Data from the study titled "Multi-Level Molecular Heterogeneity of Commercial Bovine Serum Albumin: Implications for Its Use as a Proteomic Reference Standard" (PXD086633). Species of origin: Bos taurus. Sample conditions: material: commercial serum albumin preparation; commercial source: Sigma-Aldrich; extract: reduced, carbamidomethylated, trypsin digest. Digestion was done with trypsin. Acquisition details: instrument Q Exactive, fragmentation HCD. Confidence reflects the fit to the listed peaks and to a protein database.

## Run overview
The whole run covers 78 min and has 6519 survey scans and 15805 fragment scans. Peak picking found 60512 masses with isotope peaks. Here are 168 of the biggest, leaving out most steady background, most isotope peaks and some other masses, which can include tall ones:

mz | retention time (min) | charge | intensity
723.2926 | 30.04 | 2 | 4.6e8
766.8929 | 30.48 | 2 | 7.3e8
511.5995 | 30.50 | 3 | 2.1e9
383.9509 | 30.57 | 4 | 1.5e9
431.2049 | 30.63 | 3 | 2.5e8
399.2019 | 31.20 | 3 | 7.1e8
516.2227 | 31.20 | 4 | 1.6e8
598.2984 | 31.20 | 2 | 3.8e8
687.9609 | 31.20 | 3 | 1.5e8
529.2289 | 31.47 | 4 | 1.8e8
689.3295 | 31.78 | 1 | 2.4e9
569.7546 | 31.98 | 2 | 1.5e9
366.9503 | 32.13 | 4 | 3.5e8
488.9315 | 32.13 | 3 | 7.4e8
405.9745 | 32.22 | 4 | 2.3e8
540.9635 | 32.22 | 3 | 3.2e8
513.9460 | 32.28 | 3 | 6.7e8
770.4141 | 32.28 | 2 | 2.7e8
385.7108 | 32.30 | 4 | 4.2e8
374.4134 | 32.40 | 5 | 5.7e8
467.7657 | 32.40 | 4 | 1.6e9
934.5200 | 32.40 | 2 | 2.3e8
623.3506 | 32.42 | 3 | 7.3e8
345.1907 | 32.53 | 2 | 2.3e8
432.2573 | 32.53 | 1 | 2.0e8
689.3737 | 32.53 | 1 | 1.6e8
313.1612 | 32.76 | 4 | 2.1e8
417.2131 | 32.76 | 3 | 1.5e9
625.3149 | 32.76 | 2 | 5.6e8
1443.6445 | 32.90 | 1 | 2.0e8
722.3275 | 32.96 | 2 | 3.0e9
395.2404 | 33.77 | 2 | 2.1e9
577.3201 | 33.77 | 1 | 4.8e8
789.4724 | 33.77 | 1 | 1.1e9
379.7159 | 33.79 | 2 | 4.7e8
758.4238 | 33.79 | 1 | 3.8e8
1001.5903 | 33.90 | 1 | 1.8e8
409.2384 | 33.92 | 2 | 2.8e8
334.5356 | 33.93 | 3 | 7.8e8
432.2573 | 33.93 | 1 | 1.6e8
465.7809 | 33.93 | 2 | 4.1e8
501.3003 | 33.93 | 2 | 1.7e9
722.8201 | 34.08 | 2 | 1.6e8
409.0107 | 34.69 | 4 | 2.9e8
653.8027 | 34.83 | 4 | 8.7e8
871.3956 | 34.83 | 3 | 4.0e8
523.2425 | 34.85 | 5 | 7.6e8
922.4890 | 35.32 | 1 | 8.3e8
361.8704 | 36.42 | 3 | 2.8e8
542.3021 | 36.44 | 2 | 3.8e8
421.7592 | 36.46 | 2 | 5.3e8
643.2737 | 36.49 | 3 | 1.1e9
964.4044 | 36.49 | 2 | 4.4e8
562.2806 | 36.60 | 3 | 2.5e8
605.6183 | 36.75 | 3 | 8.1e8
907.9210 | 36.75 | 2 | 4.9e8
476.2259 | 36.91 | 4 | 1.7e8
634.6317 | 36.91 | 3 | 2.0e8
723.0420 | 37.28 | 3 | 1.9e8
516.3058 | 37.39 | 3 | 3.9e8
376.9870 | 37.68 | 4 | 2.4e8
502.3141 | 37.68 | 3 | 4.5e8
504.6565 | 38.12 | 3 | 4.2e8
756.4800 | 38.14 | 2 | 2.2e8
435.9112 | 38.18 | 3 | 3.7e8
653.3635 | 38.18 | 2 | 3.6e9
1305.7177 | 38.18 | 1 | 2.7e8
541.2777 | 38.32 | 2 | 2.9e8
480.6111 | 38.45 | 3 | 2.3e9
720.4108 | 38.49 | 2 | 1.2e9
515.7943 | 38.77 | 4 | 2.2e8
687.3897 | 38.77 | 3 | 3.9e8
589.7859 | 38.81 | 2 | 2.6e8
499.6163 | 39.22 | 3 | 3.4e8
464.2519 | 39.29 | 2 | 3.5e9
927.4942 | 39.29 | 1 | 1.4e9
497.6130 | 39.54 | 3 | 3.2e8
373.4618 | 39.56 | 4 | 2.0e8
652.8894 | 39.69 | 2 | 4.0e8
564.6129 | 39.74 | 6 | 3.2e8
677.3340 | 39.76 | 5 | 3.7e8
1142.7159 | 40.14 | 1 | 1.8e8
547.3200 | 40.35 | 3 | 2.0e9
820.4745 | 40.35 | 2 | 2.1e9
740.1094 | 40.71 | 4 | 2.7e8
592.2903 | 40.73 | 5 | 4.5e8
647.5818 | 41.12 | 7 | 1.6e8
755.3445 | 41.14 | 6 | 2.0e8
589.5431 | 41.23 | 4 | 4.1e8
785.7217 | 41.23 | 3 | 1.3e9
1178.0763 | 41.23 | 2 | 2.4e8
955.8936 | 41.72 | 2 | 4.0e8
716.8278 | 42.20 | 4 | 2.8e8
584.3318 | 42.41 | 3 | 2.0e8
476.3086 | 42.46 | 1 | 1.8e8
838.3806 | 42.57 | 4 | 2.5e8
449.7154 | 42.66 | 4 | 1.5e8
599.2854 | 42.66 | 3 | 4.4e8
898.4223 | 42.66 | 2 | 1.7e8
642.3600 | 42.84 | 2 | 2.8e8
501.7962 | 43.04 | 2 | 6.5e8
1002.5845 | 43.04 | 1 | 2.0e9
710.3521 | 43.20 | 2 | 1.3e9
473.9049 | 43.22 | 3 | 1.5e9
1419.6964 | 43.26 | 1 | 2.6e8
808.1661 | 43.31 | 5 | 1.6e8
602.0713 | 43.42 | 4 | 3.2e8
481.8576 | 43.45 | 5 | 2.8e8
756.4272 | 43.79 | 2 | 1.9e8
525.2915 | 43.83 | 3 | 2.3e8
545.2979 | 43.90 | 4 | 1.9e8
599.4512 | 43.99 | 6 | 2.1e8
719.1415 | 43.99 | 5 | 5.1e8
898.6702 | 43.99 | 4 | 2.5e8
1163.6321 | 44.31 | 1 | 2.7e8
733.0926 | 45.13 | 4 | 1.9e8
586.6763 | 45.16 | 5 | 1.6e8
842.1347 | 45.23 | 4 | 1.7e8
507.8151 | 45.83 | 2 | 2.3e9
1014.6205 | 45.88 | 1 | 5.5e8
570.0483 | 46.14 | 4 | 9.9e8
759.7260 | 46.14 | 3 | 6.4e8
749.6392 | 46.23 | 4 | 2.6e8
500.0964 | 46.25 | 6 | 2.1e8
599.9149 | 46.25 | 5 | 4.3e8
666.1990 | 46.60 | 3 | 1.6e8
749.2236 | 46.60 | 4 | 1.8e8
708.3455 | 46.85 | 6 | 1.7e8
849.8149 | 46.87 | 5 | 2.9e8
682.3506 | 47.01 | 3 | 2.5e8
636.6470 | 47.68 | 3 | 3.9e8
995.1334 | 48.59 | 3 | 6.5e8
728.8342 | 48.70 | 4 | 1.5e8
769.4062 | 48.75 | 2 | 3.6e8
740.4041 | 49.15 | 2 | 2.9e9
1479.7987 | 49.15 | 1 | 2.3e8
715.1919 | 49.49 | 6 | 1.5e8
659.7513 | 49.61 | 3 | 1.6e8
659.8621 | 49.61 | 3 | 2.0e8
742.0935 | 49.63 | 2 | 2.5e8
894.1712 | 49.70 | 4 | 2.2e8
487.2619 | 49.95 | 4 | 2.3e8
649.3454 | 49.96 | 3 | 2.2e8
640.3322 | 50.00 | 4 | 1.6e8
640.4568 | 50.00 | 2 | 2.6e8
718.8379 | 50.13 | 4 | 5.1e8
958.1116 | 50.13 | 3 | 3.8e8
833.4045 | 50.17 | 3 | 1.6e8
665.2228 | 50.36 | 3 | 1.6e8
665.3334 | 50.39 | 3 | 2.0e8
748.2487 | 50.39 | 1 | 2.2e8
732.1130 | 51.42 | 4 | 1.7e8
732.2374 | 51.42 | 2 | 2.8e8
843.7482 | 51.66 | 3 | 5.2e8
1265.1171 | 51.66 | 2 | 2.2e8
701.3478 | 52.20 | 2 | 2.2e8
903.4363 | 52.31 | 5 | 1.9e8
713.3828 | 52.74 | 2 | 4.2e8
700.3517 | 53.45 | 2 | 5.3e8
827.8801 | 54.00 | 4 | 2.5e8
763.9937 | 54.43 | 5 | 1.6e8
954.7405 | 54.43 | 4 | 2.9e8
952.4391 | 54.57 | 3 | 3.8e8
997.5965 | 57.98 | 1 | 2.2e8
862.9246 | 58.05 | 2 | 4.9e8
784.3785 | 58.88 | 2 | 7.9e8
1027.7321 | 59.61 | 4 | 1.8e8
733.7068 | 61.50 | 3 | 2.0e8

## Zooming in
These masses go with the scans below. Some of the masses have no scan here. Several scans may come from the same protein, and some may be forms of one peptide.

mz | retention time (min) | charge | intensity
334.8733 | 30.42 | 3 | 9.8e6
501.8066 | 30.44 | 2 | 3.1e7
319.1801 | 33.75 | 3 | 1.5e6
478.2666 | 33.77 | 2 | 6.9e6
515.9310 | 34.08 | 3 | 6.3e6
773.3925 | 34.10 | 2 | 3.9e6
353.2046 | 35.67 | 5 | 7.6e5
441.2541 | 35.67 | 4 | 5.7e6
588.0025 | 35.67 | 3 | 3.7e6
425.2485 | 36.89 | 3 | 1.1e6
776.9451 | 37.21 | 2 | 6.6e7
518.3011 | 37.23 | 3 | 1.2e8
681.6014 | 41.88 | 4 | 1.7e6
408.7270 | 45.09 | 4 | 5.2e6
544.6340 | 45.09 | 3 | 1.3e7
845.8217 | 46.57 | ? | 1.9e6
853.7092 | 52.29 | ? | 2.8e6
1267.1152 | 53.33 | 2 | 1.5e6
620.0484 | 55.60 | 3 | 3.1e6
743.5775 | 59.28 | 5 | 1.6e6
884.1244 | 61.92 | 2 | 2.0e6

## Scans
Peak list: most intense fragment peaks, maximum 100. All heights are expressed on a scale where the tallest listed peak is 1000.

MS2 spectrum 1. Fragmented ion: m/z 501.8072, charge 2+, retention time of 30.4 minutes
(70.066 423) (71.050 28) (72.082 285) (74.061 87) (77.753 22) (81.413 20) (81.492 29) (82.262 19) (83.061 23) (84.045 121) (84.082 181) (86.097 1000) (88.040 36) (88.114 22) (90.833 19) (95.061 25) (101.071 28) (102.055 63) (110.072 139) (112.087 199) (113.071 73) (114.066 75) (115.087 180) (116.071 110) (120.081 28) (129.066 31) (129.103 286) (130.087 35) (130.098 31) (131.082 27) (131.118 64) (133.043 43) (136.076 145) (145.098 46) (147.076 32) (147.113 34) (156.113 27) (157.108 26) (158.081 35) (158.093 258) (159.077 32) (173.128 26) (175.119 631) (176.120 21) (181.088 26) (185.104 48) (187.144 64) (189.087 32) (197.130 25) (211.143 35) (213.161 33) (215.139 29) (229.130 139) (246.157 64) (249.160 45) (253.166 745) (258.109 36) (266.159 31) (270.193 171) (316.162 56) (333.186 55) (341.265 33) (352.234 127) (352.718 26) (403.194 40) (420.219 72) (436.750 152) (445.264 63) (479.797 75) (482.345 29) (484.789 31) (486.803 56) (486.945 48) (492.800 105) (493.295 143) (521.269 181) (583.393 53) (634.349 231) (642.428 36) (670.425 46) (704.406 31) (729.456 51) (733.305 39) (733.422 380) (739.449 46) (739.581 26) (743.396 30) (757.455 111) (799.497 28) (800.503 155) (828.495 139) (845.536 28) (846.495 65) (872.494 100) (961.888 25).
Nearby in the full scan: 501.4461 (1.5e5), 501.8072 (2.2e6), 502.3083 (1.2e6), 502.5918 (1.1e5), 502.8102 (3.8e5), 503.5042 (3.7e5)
Assignments: 86.097 (immonium L/I) | 253.166 (b2-17) | 733.422 (y6) | 129.103 (y1-18) | 72.082 (immonium V) | 112.087 (immonium R-17) | 521.269 (y4) | 84.082 (immonium K-17) | 270.193 (b2) | 493.295 (parent-17^2) | 828.495 (y7-18) | 492.800 (parent-18^2) | 74.061 (immonium T) | 420.219 (y3) | 846.495 (y7) | 316.162 (y2-17) | 333.186 (y2) | 583.393 (b5) | 670.425 (b6) | 403.194 (y3-17) | 642.428 (a6) | 130.087 (y1-17) | 147.113 (y1) | 482.345 (b4)
Suggested sequence: RIIVTSWK
Estimated confidence: 98%

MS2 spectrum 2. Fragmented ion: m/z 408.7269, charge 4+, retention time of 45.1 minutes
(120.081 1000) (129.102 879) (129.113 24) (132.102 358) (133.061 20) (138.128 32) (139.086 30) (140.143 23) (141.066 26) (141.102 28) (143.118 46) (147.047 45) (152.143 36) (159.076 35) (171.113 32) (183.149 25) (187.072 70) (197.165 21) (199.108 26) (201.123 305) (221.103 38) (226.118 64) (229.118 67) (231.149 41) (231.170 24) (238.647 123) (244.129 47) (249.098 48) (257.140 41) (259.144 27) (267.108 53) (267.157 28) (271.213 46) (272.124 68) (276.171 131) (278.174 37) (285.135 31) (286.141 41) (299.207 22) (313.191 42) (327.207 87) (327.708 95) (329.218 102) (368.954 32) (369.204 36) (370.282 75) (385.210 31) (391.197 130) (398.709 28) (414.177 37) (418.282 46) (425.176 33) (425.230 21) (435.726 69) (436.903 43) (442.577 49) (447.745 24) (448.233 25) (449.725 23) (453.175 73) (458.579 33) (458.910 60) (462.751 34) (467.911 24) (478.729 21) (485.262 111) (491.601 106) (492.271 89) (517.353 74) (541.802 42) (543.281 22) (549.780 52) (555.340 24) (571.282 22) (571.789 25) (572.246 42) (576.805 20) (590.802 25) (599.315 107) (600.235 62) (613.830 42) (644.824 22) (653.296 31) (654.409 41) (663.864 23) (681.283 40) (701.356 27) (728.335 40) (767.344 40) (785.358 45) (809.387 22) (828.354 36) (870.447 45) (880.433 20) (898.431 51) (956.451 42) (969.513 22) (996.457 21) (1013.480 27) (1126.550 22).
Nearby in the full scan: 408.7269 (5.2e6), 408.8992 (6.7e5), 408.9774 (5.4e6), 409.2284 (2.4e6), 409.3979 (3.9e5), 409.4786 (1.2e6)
Assignments: nothing assigned
Suggested sequence: no reliable match

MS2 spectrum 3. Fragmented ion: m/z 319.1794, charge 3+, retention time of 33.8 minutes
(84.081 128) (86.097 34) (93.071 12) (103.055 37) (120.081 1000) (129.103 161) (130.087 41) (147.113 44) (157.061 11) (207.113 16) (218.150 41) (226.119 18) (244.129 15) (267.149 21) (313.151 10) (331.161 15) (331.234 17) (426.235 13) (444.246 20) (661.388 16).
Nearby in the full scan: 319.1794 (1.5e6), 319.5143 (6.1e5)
Assignments: 120.081 (immonium F) | 129.103 (y1-18) | 84.081 (immonium K-17) | 147.113 (y1) | 218.150 (y2) | 130.087 (y1-17) | 86.097 (immonium L/I) | 267.149 (a2) | 444.246 (internal-SDKI) | 331.234 (y3) | 661.388 (y6) | 331.161 (internal-SDK) | 244.129 (internal-DK) | 313.151 (b5^2)
Suggested sequence: FFSDKIAK
Estimated confidence: 99%

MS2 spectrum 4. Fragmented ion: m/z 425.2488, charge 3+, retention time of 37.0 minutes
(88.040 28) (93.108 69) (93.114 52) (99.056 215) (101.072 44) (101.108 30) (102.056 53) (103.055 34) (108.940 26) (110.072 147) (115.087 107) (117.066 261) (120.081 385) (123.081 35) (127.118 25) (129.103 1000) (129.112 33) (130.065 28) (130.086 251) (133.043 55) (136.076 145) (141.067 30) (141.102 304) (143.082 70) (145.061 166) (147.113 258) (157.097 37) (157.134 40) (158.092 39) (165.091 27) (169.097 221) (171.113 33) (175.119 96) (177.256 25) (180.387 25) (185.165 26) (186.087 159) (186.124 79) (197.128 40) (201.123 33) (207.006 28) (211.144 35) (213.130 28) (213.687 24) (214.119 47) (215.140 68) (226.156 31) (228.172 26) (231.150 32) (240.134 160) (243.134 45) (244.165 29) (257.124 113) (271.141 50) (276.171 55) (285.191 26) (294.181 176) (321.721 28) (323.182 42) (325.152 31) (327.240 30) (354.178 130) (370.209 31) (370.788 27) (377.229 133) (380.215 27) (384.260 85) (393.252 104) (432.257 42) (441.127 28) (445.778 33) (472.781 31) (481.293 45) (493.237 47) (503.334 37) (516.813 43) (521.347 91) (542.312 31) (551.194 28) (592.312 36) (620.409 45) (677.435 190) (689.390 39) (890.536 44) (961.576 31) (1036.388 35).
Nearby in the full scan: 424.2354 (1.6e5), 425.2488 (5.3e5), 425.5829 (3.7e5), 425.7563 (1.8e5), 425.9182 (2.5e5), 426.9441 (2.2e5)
Assignments: 129.103 (y1-18) | 120.081 (immonium F) | 117.066 (a2) | 147.113 (y1) | 130.086 (y1-17) | 677.435 (y6) | 294.181 (y2) | 145.061 (b2) | 240.134 (internal-PAA) | 377.229 (y11^3) | 354.178 (internal-PAAN) | 257.124 (internal-AAN) | 393.252 (y3) | 521.347 (y4) | 384.260 (internal-VGVK) | 276.171 (y2-18) | 271.141 (internal-NVG) | 214.119 (a3) | 620.409 (y5) | 481.293 (y9^2) | 890.536 (y8) | 516.813 (y10^2) | 197.128 (y3^2) | 503.334 (y4-18) | 445.778 (y8^2) | 472.781 (y9-17^2) | 370.209 (internal-NVGV) | 961.576 (y9) | 101.108 (immonium K) | 327.240 (internal-VKV) | 285.191 (internal-GVK)
Suggested sequence: GSPAANVGVKVFK
Estimated confidence: 99%

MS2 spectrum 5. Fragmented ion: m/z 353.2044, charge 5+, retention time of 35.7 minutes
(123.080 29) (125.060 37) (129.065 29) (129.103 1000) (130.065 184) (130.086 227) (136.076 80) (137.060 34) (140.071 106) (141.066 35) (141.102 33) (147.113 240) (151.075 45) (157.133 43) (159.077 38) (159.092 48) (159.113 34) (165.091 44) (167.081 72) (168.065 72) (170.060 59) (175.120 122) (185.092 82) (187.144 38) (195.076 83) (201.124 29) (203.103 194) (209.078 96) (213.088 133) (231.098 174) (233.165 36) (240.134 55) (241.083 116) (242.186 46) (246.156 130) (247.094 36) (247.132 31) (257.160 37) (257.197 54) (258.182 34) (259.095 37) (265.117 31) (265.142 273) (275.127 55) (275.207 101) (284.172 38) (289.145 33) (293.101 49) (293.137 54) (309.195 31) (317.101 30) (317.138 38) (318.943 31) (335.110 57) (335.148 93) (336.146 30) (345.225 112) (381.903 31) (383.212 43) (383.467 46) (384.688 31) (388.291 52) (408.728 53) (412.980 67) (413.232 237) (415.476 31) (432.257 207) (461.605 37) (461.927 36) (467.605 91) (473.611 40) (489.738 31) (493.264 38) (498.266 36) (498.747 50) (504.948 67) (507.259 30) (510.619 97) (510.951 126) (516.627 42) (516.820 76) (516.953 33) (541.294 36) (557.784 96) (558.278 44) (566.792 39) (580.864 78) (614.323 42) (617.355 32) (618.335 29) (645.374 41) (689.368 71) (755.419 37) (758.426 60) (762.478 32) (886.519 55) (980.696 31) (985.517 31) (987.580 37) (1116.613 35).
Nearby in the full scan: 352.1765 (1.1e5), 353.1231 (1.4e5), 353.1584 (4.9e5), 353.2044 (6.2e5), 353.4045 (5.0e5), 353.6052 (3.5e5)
Assignments: 129.103 (y1-18) | 147.113 (y1) | 130.086 (y1-17) | 275.207 (y2) | 580.864 (y9^2) | 516.820 (y8^2) | 257.197 (y2-18) | 388.291 (y3) | 516.627 (y12^3) | 614.323 (b10^2) | 473.611 (y11^3) | 187.144 (a2) | 258.182 (y2-17) | 762.478 (y6)
Suggested sequence: LTEEEKNRLNFLKK
Estimated confidence: 90%

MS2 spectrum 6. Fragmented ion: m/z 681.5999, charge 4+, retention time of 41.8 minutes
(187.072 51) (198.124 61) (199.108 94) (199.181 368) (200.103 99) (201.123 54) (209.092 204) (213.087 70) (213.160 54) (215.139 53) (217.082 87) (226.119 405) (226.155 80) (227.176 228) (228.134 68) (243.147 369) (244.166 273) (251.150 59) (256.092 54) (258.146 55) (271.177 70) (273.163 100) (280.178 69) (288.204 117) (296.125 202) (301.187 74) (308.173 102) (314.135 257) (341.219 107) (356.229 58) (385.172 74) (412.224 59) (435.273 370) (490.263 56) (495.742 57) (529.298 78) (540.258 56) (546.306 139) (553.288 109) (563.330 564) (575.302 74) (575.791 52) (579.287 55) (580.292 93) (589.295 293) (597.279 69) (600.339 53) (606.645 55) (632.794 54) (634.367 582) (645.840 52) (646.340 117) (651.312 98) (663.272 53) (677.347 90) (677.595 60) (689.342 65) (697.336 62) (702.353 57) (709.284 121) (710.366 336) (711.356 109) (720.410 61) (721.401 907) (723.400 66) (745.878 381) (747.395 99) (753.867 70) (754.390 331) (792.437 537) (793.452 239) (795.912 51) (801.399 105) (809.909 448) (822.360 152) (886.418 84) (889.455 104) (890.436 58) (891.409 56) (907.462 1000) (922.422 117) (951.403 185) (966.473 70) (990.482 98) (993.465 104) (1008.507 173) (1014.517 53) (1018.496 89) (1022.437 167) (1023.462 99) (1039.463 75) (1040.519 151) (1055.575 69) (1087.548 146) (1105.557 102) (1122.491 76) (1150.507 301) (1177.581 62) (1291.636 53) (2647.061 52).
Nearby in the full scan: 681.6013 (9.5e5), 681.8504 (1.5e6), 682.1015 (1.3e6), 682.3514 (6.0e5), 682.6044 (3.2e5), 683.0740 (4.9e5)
Assignments: 907.462 (y8) | 721.401 (y6) | 634.367 (y5) | 563.330 (y4) | 792.437 (y7) | 809.909 (b14^2) | 226.119 (internal-QP) | 745.878 (b13^2) | 435.273 (y3) | 243.147 (internal-NK) | 199.181 (a2) | 710.366 (b12^2) | 589.295 (b10^2) | 314.135 (internal-PTD) | 227.176 (b2) | 296.125 (internal-PTD-18) | 1008.507 (y9) | 1040.519 (b9) | 1087.548 (y10-18) | 546.306 (y4-17) | 709.284 (internal-PEDETH) | 288.204 (y2) | 553.288 (y10^2) | 341.219 (b3) | 801.399 (b14-17^2) | 889.455 (y8-18) | 993.465 (b18-17^2) | 1105.557 (y10) | 200.103 (internal-AQ) | 199.108 (internal-PT) | 580.292 (b10-18^2) | 677.347 (parent-17^4) | 217.082 (internal-TD) | 226.155 (b4-18^2) | 385.172 (internal-PTDA) | 271.177 (y2-17) | 966.473 (b17^2) | 228.134 (internal-LN) | 1177.581 (b10) | 697.336 (b19^3) | 198.124 (internal-QP-28) | 677.595 (parent-17^4+i) | 251.150 (internal-HL) | 356.229 (internal-LNK) | 890.436 (y8-17) | 645.840 (b11^2) | 187.072 (internal-DA)
Suggested sequence: ILNKPEDETHLEAQPTDASAQFIR
Estimated confidence: 99%

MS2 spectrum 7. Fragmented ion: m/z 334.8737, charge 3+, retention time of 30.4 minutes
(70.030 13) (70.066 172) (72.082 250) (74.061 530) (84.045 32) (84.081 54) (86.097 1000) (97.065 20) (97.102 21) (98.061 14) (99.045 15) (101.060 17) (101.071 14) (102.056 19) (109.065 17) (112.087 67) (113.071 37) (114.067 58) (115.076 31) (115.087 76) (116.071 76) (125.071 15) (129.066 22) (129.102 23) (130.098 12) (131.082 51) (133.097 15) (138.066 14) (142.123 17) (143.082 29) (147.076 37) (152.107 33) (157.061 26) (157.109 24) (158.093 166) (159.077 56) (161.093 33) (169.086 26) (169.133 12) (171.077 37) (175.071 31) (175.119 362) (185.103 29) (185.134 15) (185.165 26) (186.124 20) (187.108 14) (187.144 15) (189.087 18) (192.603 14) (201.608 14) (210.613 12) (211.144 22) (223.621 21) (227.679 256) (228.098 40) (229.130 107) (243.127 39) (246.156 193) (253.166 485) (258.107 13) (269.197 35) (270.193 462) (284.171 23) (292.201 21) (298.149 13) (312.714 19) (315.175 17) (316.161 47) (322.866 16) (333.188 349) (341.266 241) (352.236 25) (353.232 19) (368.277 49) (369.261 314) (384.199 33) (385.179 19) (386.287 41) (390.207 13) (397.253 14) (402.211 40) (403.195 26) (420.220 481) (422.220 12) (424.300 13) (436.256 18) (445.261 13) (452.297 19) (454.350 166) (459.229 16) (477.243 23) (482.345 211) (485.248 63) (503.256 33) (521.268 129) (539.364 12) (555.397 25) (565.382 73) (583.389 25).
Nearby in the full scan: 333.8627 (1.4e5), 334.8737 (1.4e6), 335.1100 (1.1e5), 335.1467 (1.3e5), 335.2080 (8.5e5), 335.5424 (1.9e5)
Same neutral mass as scan 1, in a different charge state and at about the same time. The peaks in common include scan 1's b2, b4, b5, y2, y3 and y4.
Assignments: 86.097 (immonium L/I) | 74.061 (y1^2) | 253.166 (b2-17) | 420.220 (y3) | 270.193 (b2) | 333.188 (y2) | 72.082 (immonium V) | 482.345 (b4) | 454.350 (a4) | 521.268 (y4) | 565.382 (b5-18) | 112.087 (immonium R-17) | 84.081 (immonium K-17) | 316.161 (y2-17) | 402.211 (y3-18) | 171.077 (internal-TS-18) | 503.256 (y4-18) | 161.093 (internal-TS-28) | 403.195 (y3-17) | 555.397 (a5) | 583.389 (b5) | 129.102 (y1-18) | 292.201 (b5^2) | 189.087 (internal-TS) | 201.608 (y3-18^2) | 210.613 (y3^2)
Suggested sequence: RIIVTSWK
Estimated confidence: 85%

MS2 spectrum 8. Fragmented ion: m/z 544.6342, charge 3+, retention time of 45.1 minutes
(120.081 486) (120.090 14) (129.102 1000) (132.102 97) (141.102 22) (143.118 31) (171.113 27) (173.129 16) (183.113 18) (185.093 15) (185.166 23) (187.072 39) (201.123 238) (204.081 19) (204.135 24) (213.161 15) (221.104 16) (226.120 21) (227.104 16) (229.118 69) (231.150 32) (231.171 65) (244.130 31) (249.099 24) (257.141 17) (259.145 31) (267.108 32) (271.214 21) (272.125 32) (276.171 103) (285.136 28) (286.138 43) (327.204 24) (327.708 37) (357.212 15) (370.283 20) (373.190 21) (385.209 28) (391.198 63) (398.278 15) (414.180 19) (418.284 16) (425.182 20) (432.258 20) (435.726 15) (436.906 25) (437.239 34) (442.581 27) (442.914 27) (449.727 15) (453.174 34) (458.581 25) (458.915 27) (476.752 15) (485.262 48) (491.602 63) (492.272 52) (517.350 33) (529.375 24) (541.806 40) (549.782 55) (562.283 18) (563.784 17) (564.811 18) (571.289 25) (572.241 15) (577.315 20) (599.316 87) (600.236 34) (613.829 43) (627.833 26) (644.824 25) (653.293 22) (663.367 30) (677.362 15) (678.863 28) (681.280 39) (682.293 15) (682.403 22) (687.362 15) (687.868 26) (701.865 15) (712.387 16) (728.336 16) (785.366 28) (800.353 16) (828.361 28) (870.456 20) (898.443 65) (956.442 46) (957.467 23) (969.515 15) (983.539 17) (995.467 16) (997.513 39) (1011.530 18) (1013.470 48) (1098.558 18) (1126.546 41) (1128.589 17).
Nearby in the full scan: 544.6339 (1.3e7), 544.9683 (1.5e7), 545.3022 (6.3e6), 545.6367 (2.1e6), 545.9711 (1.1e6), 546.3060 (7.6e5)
Assignments: nothing assigned
Suggested sequence: unknown

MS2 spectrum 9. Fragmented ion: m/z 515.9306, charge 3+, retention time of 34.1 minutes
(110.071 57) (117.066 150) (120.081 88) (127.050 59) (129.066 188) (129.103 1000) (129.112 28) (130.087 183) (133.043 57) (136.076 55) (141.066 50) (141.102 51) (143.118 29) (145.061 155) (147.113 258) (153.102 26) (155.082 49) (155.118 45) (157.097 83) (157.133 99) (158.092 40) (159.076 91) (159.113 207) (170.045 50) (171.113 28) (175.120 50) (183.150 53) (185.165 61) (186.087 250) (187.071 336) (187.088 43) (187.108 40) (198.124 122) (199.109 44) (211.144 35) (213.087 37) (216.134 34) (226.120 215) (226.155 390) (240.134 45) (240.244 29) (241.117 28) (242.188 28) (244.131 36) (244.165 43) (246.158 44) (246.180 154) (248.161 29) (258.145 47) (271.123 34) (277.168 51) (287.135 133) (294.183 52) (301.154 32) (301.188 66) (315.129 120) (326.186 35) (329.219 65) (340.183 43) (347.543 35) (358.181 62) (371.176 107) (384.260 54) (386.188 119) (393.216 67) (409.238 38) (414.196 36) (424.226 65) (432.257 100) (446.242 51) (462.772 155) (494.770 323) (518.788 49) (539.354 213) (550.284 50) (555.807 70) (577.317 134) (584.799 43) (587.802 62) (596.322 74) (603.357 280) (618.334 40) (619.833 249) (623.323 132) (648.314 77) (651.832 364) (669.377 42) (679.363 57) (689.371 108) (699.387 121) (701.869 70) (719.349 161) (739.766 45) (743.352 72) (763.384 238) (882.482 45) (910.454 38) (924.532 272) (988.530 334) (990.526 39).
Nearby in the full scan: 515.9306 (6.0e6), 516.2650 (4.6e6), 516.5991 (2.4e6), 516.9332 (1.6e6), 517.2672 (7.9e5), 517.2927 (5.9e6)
Assignments: 129.103 (y1-18) | 651.832 (y12^2) | 988.530 (y8) | 494.770 (y8^2) | 603.357 (y5) | 924.532 (y8-64) | 147.113 (y1) | 186.087 (internal-GAG) | 619.833 (y12-64^2) | 763.384 (y6) | 226.120 (b3-18) | 539.354 (y5-64) | 130.087 (y1-17) | 145.061 (b2) | 462.772 (y8-64^2) | 246.180 (y2) | 117.066 (a2) | 623.323 (y11^2) | 699.387 (y6-64) | 315.129 (internal-GAGE) | 386.188 (internal-PKC[Carbamidomethyl]) | 371.176 (internal-C[Carbamidomethyl]PL) | 596.322 (internal-PKC[Carbamidomethyl]PL) | 555.807 (y10-64^2) | 393.216 (y3) | 329.219 (y3-64) | 358.181 (internal-PLM[Oxidation]) | 587.802 (y10^2) | 127.050 (b2-18) | 133.043 (immonium C(cam)) | 446.242 (y7^2) | 550.284 (y9-18^2) | 244.131 (b3) | 216.134 (a3) | 301.154 (b4)
Suggested sequence: GSVGAGEPKC[Carbamidomethyl]PLM[Oxidation]VK
Estimated confidence: 98%

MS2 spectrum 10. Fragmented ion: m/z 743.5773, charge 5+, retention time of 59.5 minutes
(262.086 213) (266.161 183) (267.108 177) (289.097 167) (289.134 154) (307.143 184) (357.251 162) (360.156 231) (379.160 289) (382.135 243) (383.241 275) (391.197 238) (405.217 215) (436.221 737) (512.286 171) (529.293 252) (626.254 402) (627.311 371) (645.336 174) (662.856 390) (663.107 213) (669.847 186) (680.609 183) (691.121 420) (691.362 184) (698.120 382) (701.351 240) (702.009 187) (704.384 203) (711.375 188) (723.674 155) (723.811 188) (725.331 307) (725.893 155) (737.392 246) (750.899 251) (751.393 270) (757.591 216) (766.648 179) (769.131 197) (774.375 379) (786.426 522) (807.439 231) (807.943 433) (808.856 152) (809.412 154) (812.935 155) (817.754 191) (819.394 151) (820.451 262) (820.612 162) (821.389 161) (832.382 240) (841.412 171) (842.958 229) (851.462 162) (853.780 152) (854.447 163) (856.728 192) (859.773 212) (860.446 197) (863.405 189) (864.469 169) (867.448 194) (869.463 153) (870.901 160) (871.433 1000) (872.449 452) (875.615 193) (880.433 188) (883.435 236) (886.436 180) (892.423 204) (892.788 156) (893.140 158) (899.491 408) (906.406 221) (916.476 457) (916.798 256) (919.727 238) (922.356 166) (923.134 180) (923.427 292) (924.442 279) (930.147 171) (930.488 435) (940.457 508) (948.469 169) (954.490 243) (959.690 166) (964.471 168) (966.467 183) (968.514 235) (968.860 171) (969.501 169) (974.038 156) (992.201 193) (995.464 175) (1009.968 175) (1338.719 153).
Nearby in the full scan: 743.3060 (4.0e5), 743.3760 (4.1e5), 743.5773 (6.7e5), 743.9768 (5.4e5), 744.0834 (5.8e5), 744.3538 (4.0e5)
Assignments: 871.433 (y7) | 436.221 (y7^2) | 774.375 (y6) | 627.311 (y5) | 383.241 (y3) | 737.392 (b13-18^2) | 391.197 (b3) | 968.514 (b17^2) | 923.134 (y23^3) | 512.286 (y4) | 948.469 (b24^3) | 819.394 (b7)
Suggested sequence: FKDLGEEQFKGLVLIAFSQYLQQC[Carbamidomethyl]PFDEHVK
Estimated confidence: 40%

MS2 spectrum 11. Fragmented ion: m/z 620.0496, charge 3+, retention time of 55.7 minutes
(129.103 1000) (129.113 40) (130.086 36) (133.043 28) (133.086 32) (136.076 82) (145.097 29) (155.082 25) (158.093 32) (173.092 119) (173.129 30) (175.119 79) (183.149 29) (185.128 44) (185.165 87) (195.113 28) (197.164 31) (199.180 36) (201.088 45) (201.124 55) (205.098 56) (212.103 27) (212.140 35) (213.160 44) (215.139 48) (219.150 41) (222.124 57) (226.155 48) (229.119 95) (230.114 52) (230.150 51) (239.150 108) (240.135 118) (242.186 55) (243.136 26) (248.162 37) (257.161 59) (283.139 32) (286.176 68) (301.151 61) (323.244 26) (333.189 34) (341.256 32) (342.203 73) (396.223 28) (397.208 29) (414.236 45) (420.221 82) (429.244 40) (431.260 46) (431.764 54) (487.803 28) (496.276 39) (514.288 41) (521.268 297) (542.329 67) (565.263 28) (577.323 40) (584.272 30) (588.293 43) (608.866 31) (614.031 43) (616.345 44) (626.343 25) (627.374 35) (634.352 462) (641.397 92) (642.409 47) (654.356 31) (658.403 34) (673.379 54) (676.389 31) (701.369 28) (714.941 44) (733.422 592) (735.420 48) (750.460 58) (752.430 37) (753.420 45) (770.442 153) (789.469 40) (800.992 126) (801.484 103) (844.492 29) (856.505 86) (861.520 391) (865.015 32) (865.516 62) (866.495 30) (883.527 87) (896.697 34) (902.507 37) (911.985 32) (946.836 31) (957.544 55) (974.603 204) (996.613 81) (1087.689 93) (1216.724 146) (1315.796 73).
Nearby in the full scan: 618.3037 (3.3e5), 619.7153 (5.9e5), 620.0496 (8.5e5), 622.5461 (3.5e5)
Assignments: nothing assigned
Suggested sequence: unassigned

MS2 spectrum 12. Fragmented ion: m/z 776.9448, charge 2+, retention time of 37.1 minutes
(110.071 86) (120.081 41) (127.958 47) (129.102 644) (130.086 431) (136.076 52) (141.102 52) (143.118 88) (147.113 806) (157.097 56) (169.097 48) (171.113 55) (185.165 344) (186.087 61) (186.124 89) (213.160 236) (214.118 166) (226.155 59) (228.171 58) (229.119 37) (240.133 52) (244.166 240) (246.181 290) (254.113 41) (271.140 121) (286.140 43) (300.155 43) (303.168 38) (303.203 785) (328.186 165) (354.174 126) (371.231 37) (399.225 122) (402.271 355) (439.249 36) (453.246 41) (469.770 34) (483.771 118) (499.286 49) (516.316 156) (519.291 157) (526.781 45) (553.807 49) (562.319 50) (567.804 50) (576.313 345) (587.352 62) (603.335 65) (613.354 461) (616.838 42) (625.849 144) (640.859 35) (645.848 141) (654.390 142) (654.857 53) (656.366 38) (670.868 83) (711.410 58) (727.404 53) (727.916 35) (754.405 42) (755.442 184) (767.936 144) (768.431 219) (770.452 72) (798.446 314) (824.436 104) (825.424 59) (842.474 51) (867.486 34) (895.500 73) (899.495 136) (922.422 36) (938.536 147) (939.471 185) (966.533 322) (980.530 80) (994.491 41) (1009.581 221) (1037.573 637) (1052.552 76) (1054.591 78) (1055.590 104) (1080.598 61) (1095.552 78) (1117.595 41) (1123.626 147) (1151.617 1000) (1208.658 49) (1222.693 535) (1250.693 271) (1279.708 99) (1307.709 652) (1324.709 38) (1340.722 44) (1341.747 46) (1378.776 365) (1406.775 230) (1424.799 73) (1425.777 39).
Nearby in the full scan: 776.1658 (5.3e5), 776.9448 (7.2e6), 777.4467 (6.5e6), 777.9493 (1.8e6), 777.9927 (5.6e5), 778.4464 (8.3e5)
Assignments: 1151.617 (b12) | 147.113 (y1) | 303.203 (y3) | 1307.709 (b14) | 129.102 (y1-18) | 1037.573 (b11) | 1222.693 (a13) | 613.354 (y13^2) | 130.086 (y1-17) | 1378.776 (a15) | 402.271 (y4) | 576.313 (b12^2) | 185.165 (a2) | 966.533 (b10) | 798.446 (b8) | 246.181 (y2) | 1250.693 (b13) | 213.160 (b2) | 1406.775 (b15) | 1009.581 (a11) | 768.431 (parent-17^2) | 755.442 (y8) | 214.118 (internal-NV) | 328.186 (b3) | 519.291 (b11^2) | 516.316 (y5) | 938.536 (a10) | 1123.626 (a12) | 625.849 (b13^2) | 767.936 (parent-18^2) | 654.390 (b6) | 645.848 (b14-17^2) | 899.495 (y10) | 354.174 (internal-PAAN) | 399.225 (b4) | 271.140 (internal-NVG) | 483.771 (b10^2) | 1055.590 (y11) | 1279.708 (a14) | 186.124 (internal-NV-28) | 143.118 (internal-AV-28) | 670.868 (y14^2) | 895.500 (b9) | 770.452 (a8) | 587.352 (y6) | 186.087 (internal-AN) | 228.171 (y2-18) | 711.410 (b7) | 157.097 (internal-VG) | 171.113 (internal-AV) | 727.404 (y15^2) | 141.102 (internal-PA-28) | 240.133 (internal-PAA) | 842.474 (y9) | 567.804 (b12-17^2) | 499.286 (y5-17) | 169.097 (internal-PA) | 1340.722 (y14) | 286.140 (internal-DAV) | 300.155 (internal-LDA) | 616.838 (b13-18^2) | 453.246 (internal-PAANV) | 371.231 (a4) | 229.119 (internal-LD) | 439.249 (b9-18^2)
Suggested sequence: VLDAVRGSPAANVGVK
Estimated confidence: 99%

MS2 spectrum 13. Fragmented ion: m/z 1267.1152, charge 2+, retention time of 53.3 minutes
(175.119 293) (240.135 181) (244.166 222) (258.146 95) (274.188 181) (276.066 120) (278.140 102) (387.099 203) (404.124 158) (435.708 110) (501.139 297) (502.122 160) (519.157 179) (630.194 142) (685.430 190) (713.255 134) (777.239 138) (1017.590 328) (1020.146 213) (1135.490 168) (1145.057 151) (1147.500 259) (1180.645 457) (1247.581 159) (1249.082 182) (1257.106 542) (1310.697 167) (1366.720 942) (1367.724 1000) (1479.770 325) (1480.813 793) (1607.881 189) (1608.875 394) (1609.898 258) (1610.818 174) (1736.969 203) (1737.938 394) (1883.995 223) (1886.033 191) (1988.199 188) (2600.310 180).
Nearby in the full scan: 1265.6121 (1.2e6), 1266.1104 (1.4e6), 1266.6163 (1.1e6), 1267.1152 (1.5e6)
Assignments: nothing assigned
Suggested sequence: unassigned

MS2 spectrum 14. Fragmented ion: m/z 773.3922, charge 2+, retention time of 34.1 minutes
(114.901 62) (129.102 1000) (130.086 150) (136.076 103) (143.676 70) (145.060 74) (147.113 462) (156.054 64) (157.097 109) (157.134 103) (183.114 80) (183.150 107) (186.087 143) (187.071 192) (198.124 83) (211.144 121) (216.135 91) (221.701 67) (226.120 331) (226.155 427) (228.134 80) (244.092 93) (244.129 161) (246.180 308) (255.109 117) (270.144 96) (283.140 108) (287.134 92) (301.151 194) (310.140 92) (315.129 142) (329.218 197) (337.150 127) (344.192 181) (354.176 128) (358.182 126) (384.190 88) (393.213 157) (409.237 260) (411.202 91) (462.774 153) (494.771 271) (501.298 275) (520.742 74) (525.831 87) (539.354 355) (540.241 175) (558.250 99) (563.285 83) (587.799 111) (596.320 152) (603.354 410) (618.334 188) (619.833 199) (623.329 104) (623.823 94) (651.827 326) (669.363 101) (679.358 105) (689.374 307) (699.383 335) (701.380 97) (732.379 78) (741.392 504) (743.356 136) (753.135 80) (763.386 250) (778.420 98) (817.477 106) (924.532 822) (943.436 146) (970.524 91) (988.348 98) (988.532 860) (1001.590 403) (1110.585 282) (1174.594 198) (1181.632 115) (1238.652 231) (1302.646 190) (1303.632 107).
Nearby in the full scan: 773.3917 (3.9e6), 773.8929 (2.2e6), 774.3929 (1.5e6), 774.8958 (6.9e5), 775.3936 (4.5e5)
The same neutral mass as scan 9, at another charge and at about the same time. Recurring here: scan 9's y3, y5, y6, y8, y8^2, y10^2, y11^2 and y12^2.
Assignments: 129.102 (y1-18) | 988.532 (y8) | 924.532 (y8-64) | 741.392 (parent-64^2) | 147.113 (y1) | 603.354 (y5) | 539.354 (y5-64) | 699.383 (y6-64) | 226.120 (b3-18) | 651.827 (y12^2) | 246.180 (y2) | 494.771 (y8^2) | 763.386 (y6) | 1238.652 (y12-64) | 619.833 (y12-64^2) | 1174.594 (y10) | 329.218 (y3-64) | 301.151 (b4) | 1302.646 (y12) | 540.241 (b7-18) | 244.129 (b3) | 393.213 (y3) | 596.320 (internal-PKC[Carbamidomethyl]PL) | 130.086 (y1-17) | 943.436 (b10) | 186.087 (internal-GAG) | 315.129 (internal-GAGE) | 743.356 (internal-PKC[Carbamidomethyl]PLM[Oxidation]) | 354.176 (b5-18) | 1181.632 (y11-64) | 587.799 (y10^2) | 283.140 (b4-18) | 623.329 (y11^2) | 558.250 (b7) | 216.135 (a3) | 411.202 (b6-18) | 228.134 (internal-VGA) | 520.742 (b11^2) | 145.060 (b2)
Suggested sequence: GSVGAGEPKC[Carbamidomethyl]PLM[Oxidation]VK
Estimated confidence: 99%

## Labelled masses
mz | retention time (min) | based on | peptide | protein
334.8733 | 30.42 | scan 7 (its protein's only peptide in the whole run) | RIIVTSWK | DENND1B (rests on one peptide)
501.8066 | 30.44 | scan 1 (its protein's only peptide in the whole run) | RIIVTSWK | DENND1B (rests on one peptide)
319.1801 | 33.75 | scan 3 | FFSDKIAK | CSN3
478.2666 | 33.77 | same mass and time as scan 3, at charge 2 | FFSDKIAK | CSN3
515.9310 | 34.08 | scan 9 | GSVGAGEPKC[Carbamidomethyl]PLM[Oxidation]VK | TTR
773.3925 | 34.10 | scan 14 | GSVGAGEPKC[Carbamidomethyl]PLM[Oxidation]VK | TTR
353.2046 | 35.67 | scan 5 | LTEEEKNRLNFLKK | CSN1S2
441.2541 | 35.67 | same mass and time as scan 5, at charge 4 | LTEEEKNRLNFLKK | CSN1S2
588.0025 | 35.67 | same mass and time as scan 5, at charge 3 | LTEEEKNRLNFLKK | CSN1S2
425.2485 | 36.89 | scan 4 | GSPAANVGVKVFK | TTR
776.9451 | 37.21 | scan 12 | VLDAVRGSPAANVGVK | TTR
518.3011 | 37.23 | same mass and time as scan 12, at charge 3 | VLDAVRGSPAANVGVK | TTR
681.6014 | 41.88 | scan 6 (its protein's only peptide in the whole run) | ILNKPEDETHLEAQPTDASAQFIR | GLYCAM1 (rests on one peptide)
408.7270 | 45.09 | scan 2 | not assigned | -
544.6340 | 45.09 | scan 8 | not assigned | -
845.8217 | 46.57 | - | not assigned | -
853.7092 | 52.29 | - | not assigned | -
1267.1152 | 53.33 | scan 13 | not assigned | -
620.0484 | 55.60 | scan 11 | not assigned | -
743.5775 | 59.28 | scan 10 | FKDLGEEQFKGLVLIAFSQYLQQC[Carbamidomethyl]PFDEHVK (only a guess) | -
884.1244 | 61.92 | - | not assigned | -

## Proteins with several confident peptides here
- Scans 4, 9, 12 and 14: 3 peptides of Transthyretin (TTR, O46375). These scans cover residues 21-54 of its 147 residues.